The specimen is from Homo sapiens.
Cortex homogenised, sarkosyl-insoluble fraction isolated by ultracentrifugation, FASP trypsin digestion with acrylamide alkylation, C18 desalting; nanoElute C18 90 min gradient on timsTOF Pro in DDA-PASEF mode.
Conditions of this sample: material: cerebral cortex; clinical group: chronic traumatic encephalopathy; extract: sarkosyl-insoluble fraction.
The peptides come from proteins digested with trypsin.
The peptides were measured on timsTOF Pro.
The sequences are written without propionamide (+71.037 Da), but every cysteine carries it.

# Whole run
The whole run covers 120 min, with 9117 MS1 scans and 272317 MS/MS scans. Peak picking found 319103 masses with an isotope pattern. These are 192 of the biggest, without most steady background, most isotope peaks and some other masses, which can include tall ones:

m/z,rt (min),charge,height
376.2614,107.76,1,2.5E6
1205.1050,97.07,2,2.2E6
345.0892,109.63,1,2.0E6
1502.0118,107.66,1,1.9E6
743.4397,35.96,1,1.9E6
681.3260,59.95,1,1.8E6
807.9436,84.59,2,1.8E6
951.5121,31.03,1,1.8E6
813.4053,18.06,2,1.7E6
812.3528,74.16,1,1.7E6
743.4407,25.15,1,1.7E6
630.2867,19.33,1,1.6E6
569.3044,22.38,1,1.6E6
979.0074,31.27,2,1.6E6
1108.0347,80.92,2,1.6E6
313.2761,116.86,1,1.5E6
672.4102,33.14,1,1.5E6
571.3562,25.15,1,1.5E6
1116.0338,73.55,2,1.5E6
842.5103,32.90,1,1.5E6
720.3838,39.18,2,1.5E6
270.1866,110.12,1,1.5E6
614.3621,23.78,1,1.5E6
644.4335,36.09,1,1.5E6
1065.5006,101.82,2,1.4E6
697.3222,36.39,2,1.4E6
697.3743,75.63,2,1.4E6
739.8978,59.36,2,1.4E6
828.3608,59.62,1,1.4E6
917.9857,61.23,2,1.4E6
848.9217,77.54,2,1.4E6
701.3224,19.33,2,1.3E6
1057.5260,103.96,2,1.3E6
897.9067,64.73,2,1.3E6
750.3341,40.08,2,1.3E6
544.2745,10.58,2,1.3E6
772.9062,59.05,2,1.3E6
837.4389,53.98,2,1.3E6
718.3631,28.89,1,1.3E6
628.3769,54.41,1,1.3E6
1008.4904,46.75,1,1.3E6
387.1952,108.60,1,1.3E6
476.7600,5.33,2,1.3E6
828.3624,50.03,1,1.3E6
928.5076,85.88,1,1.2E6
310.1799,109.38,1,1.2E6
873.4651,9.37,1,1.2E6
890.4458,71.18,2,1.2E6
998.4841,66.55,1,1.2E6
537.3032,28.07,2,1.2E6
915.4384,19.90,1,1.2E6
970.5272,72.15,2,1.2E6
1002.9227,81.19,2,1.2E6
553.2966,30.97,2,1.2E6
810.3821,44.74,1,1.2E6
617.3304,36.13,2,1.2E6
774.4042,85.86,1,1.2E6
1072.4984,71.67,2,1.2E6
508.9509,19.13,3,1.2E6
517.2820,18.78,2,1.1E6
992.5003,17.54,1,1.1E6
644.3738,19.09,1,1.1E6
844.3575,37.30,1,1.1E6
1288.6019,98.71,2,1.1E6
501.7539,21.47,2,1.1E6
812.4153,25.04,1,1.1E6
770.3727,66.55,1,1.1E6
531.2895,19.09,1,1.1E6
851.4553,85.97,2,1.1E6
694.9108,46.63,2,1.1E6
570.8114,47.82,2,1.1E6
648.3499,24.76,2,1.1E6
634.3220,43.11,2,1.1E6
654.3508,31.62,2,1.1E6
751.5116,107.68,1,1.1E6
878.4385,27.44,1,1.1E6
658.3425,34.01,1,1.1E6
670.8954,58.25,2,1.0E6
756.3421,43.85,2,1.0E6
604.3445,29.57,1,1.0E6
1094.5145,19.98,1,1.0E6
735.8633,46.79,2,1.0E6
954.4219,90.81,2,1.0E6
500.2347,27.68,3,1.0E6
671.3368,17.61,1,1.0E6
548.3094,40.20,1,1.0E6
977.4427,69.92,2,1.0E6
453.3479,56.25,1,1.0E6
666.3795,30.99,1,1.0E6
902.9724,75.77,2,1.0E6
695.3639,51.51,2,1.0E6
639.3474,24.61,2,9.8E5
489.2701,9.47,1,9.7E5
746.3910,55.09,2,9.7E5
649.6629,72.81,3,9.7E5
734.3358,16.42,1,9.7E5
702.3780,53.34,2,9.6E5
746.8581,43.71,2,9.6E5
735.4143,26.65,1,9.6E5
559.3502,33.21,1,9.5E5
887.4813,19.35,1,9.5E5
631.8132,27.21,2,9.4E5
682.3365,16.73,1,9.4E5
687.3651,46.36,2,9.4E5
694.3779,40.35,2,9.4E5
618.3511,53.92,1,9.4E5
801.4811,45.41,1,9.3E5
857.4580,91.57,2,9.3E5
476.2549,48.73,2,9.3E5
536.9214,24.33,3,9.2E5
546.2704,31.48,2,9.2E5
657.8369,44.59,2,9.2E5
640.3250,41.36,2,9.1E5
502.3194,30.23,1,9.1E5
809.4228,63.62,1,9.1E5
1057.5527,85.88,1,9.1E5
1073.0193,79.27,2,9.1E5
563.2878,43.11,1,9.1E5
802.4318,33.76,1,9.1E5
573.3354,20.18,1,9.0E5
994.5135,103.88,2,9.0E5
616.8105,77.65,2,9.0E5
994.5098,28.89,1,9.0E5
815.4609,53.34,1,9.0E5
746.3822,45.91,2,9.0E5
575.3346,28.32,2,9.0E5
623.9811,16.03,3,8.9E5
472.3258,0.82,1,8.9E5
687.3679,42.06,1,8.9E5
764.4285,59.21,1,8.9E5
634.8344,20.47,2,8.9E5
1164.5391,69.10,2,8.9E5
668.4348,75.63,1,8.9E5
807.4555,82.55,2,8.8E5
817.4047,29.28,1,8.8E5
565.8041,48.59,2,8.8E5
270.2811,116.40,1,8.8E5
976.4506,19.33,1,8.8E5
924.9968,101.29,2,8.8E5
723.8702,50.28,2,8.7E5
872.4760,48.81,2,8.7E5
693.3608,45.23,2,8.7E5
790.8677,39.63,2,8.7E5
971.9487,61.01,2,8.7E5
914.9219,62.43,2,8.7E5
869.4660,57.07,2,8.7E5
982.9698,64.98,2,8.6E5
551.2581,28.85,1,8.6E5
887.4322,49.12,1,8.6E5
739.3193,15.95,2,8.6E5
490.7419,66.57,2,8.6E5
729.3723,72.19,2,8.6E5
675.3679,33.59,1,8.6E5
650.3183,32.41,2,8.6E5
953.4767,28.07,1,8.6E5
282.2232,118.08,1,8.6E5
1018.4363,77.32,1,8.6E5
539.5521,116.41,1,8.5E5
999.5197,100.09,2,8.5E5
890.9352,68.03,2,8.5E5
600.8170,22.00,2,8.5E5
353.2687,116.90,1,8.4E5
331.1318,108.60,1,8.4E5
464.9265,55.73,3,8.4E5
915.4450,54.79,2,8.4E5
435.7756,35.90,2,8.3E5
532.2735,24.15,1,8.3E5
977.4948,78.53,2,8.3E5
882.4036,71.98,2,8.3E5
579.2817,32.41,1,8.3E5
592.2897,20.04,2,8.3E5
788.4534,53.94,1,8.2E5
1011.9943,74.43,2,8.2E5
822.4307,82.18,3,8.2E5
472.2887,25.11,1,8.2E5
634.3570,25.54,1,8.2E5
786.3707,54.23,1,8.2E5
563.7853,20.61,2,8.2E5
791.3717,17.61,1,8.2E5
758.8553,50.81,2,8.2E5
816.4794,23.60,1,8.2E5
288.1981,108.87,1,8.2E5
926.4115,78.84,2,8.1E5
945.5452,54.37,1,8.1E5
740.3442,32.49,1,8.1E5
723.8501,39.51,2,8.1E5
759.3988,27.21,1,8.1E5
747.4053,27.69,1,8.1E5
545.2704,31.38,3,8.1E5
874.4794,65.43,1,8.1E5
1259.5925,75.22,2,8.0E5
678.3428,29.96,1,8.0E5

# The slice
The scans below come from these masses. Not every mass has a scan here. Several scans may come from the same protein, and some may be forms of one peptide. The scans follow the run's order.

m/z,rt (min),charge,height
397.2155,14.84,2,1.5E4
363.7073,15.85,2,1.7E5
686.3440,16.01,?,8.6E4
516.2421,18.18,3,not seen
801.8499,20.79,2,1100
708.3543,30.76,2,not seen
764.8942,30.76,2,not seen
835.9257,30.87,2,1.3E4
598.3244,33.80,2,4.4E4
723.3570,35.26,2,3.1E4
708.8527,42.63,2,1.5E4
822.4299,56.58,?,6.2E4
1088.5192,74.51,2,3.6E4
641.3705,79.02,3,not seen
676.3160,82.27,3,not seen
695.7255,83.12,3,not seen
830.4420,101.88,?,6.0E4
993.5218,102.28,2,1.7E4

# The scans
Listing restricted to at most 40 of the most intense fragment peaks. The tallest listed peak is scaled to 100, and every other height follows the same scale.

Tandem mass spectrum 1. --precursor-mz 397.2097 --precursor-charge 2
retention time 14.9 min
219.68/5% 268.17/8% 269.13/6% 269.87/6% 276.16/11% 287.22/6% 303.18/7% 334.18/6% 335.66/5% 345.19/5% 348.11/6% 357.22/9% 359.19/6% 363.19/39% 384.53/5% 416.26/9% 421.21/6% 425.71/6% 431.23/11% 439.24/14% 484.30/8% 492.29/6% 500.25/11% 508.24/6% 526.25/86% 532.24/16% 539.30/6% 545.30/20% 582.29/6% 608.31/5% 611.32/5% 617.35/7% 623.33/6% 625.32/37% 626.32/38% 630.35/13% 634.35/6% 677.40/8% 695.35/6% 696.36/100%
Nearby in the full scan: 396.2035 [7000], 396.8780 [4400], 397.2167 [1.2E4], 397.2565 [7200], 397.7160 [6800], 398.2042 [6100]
Assigned peaks: 276.16 y2 +EK | 363.19 y3 +S | 526.25 y4 +Y | 625.32 y5 +V | 696.36 y6 +A | 268.17 b3 +PAV | 431.23 b4 +Y | 508.24 y4-H2O | 500.25 b5-H2O | 334.18 int. AVY | 421.21 int. AVYS
ID: PAVYSEK
Certainty: high

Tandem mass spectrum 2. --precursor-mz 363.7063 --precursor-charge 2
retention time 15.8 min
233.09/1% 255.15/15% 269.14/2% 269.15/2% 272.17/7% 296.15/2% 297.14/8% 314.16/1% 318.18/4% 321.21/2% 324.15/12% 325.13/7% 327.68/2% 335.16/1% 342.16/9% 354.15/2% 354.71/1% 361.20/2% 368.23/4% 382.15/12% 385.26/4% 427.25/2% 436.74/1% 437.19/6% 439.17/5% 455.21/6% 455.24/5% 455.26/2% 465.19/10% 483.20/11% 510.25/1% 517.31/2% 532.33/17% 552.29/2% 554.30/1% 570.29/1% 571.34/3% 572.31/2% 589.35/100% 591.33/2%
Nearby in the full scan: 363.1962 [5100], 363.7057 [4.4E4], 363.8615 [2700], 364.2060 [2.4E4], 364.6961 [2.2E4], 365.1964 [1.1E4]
Assigned peaks: 272.17 y2 +PR | 455.24 b5 | 552.29 b6 +P | 255.15 y2-NH3
ID: SGRPGPR
Certainty: medium

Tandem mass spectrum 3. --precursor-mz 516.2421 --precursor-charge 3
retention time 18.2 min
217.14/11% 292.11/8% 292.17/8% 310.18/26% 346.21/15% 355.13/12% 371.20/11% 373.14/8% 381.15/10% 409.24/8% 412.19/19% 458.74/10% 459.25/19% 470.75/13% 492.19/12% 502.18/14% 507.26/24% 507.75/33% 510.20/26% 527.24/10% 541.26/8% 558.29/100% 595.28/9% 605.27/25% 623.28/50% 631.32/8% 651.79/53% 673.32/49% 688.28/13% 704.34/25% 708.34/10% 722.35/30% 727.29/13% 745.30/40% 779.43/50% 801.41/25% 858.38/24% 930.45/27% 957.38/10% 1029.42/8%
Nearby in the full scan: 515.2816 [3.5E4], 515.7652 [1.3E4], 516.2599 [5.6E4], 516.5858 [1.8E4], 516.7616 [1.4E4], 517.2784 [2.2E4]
Assigned peaks: 346.21 y3 +AQK | 558.29 y5 +PD | 673.32 y6 +D | 801.41 y7 +K | 930.45 y8 +E | 623.28 y11 2+ +GEE | 651.79 y12 2+ +G | 708.34 y13 2+ +L | 541.26 y5-NH3 | 217.14 a2 | 373.14 int. GGEE
ID: MLGGEEEKDPDAQK
Certainty: high

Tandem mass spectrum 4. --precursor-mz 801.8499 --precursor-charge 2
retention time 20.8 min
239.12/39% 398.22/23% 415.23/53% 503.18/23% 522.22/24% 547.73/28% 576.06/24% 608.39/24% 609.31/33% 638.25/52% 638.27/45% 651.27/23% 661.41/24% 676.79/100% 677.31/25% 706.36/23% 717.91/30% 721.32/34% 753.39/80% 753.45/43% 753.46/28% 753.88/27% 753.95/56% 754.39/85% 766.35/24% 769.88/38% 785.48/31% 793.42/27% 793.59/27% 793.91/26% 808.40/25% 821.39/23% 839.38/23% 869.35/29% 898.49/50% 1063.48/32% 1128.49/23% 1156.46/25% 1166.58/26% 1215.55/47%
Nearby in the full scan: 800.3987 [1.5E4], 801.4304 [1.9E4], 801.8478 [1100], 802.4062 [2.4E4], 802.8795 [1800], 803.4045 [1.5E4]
Assigned peaks: 1128.49 y10 | 1215.55 y11 +S | 676.79 y12 2+ +H | 638.25 b5
ID: YSHSYLSDSDTEAK
Certainty: fairly high

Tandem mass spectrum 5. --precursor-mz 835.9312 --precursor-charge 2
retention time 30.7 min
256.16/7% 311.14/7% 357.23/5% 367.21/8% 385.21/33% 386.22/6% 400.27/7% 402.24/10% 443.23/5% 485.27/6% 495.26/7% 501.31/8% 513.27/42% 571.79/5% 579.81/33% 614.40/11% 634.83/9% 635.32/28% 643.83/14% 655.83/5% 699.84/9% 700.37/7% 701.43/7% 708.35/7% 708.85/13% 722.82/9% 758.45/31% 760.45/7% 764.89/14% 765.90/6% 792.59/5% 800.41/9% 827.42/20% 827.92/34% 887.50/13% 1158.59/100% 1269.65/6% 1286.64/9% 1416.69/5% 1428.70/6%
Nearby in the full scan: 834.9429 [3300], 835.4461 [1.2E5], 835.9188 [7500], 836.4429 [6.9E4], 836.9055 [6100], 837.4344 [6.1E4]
Assigned peaks: 400.27 y3 +RPK | 501.31 y4 +T | 614.40 y5 +L | 701.43 y6 +S | 758.45 y7 +G | 887.50 y8 +E | 1158.59 y10 +PC | 579.81 y10 2+ | 1286.64 y11 +Q | 643.83 y11 2+ | 708.35 y12 2+ +E | 764.89 y13 2+ +L | 800.41 y14 2+ +A | 256.16 b3 +AAL | 385.21 b4 +E | 513.27 b5 +Q | 1269.65 y11-NH3 | 634.83 y11-H2O 2+ | 635.32 y11-NH3 2+ | 699.84 y12-NH3 2+ | 495.26 b5-H2O | 827.42 prec-NH3 2+ | 827.92 prec-NH3 2+ isotope
ID: AALEQPCEGSLTRPK
Certainty: high

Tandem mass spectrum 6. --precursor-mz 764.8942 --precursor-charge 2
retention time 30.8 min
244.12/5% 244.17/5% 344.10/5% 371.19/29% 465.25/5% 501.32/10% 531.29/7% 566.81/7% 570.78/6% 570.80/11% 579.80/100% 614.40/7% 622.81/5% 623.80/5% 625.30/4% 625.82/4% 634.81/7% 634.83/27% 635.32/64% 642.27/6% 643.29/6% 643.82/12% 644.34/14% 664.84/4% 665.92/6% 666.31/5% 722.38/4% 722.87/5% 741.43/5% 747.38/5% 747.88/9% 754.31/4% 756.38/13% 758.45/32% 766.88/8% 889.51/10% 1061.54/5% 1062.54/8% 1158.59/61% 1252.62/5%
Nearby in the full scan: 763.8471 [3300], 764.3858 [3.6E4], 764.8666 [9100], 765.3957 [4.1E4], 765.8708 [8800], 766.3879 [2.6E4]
Relative to scan 5, this peptide measures about 142.07 Da lighter. Recurring here: scan 5's y4, y5, y7, y10 and y10 2+. Shifted by that mass: scan 5's b5 to 371.19 (b3 here).
Assigned peaks: 501.32 y4 | 614.40 y5 +L | 758.45 y7 +GS | 1061.54 y9 +CE | 1158.59 y10 +P | 579.80 y10 2+ | 371.19 b3 +LEQ | 741.43 y7-NH3 | 570.80 y10-H2O 2+ | 634.83 y11-H2O 2+ | 635.32 y11-NH3 2+ | 754.31 b6-NH3 | 756.38 prec-NH3 2+
ID: LEQPCEGSLTRPK
Certainty: high

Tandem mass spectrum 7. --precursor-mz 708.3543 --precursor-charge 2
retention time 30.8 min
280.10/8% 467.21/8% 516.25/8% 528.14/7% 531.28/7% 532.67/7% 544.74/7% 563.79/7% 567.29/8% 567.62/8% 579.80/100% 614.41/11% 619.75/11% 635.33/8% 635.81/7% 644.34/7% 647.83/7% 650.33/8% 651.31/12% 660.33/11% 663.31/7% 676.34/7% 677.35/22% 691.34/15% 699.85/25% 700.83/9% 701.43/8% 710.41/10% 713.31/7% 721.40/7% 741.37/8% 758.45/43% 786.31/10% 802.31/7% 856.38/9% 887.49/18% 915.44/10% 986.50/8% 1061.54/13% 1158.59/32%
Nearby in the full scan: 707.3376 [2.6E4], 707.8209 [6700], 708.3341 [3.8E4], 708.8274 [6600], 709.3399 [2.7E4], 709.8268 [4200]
Against scan 6, the neutral mass is about 113.08 Da lighter. The peaks in common include that scan's y5, y7, y9, y10 and y10 2+.
Assigned peaks: 614.41 y5 | 701.43 y6 +S | 758.45 y7 +G | 887.49 y8 +E | 1061.54 y9 +C | 531.28 y9 2+ | 1158.59 y10 +P | 579.80 y10 2+ | 802.31 b7 | 699.85 prec-NH3 2+
ID: EQPCEGSLTRPK
Certainty: high

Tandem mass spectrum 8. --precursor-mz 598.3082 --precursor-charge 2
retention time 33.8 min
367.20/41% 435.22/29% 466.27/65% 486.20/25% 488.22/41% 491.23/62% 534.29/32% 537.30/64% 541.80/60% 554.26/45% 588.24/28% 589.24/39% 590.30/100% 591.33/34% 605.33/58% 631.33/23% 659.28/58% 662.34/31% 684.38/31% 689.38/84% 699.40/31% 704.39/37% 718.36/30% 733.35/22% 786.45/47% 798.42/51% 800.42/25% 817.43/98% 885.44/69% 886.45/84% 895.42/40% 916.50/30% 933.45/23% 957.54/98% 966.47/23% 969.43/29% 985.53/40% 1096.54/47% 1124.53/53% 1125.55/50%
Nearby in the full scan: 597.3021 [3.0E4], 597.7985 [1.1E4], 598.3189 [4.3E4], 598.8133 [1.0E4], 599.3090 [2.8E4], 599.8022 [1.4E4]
Assigned peaks: 367.20 y3 +GYK | 466.27 y4 +V | 537.30 y5 +A | 684.38 y6 +F | 798.42 y7 +N | 885.44 y8 +S | 1096.54 y10 +T(-h2o)Q | 886.45 b9
ID: VT(-h2o)QSNFAVGYK
Certainty: fairly high

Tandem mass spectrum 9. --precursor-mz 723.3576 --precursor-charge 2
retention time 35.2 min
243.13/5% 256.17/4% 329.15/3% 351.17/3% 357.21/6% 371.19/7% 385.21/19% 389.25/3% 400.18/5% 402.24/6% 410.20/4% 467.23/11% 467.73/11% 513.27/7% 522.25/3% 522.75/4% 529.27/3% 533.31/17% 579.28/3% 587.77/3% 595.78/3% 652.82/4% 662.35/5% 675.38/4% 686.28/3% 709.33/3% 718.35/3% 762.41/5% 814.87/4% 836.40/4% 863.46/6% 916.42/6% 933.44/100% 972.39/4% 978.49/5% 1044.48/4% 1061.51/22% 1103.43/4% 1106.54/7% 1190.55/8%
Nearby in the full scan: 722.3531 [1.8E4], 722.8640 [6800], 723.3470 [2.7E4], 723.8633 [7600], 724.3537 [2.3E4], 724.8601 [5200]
Relative to scan 5, the neutral mass is about 225.15 Da lighter. Shared peaks include scan 5's b3, b4 and b5. Moved by the same mass, divided by the ion's charge: scan 5's y5 to 389.25 (y3 here), y7 to 533.31 (y5 here), y8 to 662.35 (y6 here), y10 to 933.44 (y8 here), y10 2+ to 467.23 (y8 2+ here).
Assigned peaks: 389.25 y3 +LTR | 533.31 y5 +GS | 662.35 y6 +E | 836.40 y7 +C | 933.44 y8 +P | 467.23 y8 2+ | 1061.51 y9 +Q | 1190.55 y10 +E | 595.78 y10 2+ | 256.17 b3 +AAL | 385.21 b4 +E | 513.27 b5 +Q | 916.42 y8-NH3 | 1044.48 y9-NH3 | 522.25 y9-H2O 2+ | 522.75 y9-NH3 2+ | 357.21 a4 | 243.13 int. LE | 371.19 int. LEQ | 467.73 y8 2+ isotope
ID: AALEQPCEGSLTR
Certainty: high

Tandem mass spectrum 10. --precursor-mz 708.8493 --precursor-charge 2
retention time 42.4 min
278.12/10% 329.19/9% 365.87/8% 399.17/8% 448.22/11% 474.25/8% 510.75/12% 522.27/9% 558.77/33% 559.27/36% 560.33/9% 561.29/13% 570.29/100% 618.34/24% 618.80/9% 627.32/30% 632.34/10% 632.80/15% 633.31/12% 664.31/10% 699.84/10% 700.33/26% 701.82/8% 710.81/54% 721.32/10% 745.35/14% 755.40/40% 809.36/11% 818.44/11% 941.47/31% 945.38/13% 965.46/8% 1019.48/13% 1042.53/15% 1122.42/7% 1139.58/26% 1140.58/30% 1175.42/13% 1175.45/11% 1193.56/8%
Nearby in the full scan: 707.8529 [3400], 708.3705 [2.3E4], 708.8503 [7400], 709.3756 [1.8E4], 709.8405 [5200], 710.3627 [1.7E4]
Assigned peaks: 618.34 y5 | 755.40 y6 +H | 941.47 y7 +W | 1042.53 y8 +T | 1139.58 y9 +P | 570.29 y9 2+ | 627.32 y10 2+ +N | 278.12 b2 +YN | 561.29 y9-H2O 2+ | 618.80 y10-NH3 2+ | 699.84 prec-H2O 2+ | 700.33 prec-NH3 2+ | 1140.58 y9 isotope
ID: YNPTWHCIVGR
Certainty: high

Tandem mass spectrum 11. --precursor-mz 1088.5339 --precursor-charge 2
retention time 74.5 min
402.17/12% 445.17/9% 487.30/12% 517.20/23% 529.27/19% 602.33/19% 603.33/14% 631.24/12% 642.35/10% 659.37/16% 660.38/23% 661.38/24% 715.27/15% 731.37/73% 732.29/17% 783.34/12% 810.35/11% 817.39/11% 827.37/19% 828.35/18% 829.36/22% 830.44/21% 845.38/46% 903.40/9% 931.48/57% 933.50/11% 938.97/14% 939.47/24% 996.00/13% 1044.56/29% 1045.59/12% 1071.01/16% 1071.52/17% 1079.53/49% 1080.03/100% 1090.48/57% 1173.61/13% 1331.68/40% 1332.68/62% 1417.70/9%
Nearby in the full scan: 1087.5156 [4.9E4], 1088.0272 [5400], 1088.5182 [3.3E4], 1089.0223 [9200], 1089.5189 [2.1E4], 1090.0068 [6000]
Assigned peaks: 487.30 y4 | 602.33 y5 +D | 731.37 y6 +E | 830.44 y7 +V | 931.48 y8 +T | 1044.56 y9 +I | 1173.61 y10 +E | 1331.68 y12 +GT | 402.17 b3 +WNT | 517.20 b4 +D | 631.24 b5 +N | 732.29 b6 +T | 845.38 b7 +L | 715.27 b6-NH3 | 827.37 b7-H2O | 828.35 b7-NH3 | 1079.53 prec-H2O 2+ | 1080.03 prec-NH3 2+ | 445.17 int. NTDN | 1332.68 y12 isotope
ID: WNTDNTLGTEITVEDQLAR
Certainty: high

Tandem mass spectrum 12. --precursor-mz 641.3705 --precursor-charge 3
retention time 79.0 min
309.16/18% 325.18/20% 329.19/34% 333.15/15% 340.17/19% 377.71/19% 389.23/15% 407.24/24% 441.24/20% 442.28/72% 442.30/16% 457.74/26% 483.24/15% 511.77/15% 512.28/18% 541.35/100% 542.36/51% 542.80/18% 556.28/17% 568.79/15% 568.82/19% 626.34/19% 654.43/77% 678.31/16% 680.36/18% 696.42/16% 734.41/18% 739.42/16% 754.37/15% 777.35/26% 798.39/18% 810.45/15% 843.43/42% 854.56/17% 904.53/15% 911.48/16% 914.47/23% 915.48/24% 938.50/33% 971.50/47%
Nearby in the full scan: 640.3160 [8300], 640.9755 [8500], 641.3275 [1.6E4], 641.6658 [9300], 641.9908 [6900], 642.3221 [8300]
Assigned peaks: 329.19 y3 +GPR | 442.28 y4 +L | 541.35 y5 +V | 654.43 y6 +L | 854.56 y8 +SL | 680.36 b7 | 843.43 b8 +Y | 914.47 b9 +A | 457.74 b9 2+ | 971.50 b10 +G | 915.48 b9 isotope
ID: GASLLHTYAGPSLLVLGPR
Certainty: high

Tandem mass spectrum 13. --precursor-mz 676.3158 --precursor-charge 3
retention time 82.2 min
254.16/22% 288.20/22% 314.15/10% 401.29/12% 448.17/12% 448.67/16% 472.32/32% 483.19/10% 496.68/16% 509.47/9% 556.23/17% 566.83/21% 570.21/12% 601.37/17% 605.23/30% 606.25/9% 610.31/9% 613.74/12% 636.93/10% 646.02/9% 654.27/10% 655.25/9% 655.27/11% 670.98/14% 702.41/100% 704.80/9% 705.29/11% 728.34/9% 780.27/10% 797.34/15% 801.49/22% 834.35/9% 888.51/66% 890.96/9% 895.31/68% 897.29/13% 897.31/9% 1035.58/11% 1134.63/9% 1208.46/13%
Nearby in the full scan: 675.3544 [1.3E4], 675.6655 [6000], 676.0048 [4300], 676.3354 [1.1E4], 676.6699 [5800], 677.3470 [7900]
Assigned peaks: 288.20 y2 +IR | 401.29 y3 +L | 888.51 y7
ID: QMEVM(ox)EM(ox)EVMEARLIR
Certainty: very low
Alternative assignments: QM(ox)EVM(ox)EMEVMEARLIR, very low; QM(ox)EVMEM(ox)EVMEARLIR, very low

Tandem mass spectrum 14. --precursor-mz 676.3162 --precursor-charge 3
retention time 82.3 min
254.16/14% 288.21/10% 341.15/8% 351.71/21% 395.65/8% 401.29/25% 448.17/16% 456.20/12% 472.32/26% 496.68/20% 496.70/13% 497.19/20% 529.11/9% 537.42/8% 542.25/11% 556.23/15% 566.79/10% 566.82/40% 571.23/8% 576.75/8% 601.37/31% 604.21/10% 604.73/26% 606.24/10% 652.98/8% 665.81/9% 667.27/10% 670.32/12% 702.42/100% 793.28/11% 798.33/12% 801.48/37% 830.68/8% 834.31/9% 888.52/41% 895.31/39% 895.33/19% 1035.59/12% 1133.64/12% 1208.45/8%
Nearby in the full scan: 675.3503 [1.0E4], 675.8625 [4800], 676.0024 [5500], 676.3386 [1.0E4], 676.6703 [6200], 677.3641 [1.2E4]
Assigned peaks: 401.29 y3 +LIR | 888.52 y7 | 670.32 prec-H2O 3+
ID: QMEVM(ox)EM(ox)EVMEARLIR
Certainty: very low
Alternative assignments: QM(ox)EVM(ox)EMEVMEARLIR, very low; QM(ox)EVMEM(ox)EVMEARLIR, very low; QMEVM(ox)EMEVM(ox)EARLIR, very low

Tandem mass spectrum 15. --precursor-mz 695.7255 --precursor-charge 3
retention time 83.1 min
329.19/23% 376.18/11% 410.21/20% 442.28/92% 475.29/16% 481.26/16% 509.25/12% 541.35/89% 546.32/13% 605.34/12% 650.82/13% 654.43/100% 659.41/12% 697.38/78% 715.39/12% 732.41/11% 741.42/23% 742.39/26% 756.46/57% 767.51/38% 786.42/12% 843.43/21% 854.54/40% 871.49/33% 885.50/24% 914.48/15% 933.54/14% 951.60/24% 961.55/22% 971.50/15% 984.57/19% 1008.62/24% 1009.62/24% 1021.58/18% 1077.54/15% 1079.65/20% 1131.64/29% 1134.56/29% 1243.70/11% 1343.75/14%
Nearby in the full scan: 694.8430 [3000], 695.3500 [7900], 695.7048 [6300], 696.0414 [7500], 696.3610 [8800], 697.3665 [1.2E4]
Relative to scan 12, the neutral mass is about 163.07 Da heavier. Recurring here: that scan's y3, y4, y5, y6 and y8. Moved by the same mass: that scan's b7 to 843.43 (b8 here), b9 to 1077.54 (b10 here), b10 to 1134.56 (b11 here).
Assigned peaks: 329.19 y3 +GPR | 442.28 y4 +L | 541.35 y5 +V | 654.43 y6 +L | 767.51 y7 +L | 854.54 y8 +S | 951.60 y9 +P | 1008.62 y10 +G | 1079.65 y11 +A | 1343.75 y13 +TY | 961.55 y19 2+ | 742.39 b7 | 843.43 b8 +T | 1077.54 b10 +YA | 1134.56 b11 +G | 732.41 y14-NH3 2+ | 650.82 b13-H2O 2+ | 1009.62 y10 isotope
ID: YGASLLHTYAGPSLLVLGPR
Certainty: high

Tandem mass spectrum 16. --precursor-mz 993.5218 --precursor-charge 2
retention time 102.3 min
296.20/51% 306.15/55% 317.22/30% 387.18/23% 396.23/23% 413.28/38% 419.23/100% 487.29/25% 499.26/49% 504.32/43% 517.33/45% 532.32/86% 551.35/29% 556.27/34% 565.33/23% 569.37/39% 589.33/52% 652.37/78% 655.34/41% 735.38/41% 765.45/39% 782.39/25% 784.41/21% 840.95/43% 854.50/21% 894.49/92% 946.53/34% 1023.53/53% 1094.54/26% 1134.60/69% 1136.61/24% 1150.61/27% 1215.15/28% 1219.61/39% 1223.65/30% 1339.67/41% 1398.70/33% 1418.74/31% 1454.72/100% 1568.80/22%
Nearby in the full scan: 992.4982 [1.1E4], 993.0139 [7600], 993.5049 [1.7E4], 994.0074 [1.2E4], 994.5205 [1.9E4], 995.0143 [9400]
Assigned peaks: 565.33 y5 | 652.37 y6 +S | 765.45 y7 +L | 894.49 y8 +E | 1023.53 y9 +E | 1136.61 y10 +L | 1223.65 y11 +S | 1454.72 y13 +GC | 784.41 y14 2+ +L | 840.95 y15 2+ +L | 306.15 b3 +AAY | 419.23 b4 +L | 532.32 b5 +L | 589.33 b6 +G | 504.32 a5
ID: AAYLLGCSLEELSSAIFK
Certainty: high
Likely co-fragmented peptide: ITVVGVGQVGMACAISILGK (2+, m/z 994.06): 317.22 y3 | 413.28 b4 | 517.33 y5 | 569.37 b6 | 1134.60 y11 | 1418.74 y14

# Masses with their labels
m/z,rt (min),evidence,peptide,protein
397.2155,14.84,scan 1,PAVYSEK,MYO18A
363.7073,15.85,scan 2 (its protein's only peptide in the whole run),SGRPGPR (uncertain),"NRG1, if the peptide is right (rests on one peptide)"
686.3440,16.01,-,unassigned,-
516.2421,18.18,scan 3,MLGGEEEKDPDAQK,CPLX2
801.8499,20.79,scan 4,YSHSYLSDSDTEAK,MYO18A
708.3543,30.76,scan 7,EQPCEGSLTRPK,CPLX2
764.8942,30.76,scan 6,LEQPCEGSLTRPK,CPLX2
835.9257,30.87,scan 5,AALEQPCEGSLTRPK,CPLX2
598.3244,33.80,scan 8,VT(-h2o)QSNFAVGYK,VDAC1
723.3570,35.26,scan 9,AALEQPCEGSLTR,CPLX2
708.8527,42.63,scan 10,YNPTWHCIVGR,DYNLL1 (or a close relative)
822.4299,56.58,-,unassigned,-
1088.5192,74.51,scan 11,WNTDNTLGTEITVEDQLAR,VDAC1
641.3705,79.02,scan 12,GASLLHTYAGPSLLVLGPR,MYO18A
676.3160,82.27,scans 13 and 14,QMEVM(ox)EM(ox)EVMEARLIR (only a guess),"MYO18A, if the peptide is right"
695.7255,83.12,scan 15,YGASLLHTYAGPSLLVLGPR,MYO18A
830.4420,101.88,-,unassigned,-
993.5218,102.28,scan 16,AAYLLGCSLEELSSAIFK,MYO18A

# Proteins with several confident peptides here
- Scans 1, 4, 12, 15 and 16: 5 peptides of Unconventional myosin-XVIIIa (MYO18A, Q92614). These scans cover residues 429-448, 451-457, 698-715 and 2035-2048 of its 2054 residues. Scans 13 and 14 may belong here too.
- Scans 3, 5, 6, 7 and 9: 5 peptides of Complexin-2 (CPLX2, Q6PUV4). These scans cover residues 19-32 and 84-98 of its 134 residues.
- Scans 8 and 11: 2 peptides of Non-selective voltage-gated ion channel VDAC1 (VDAC1, P21796). These scans cover residues 75-93 and 164-174 of its 283 residues.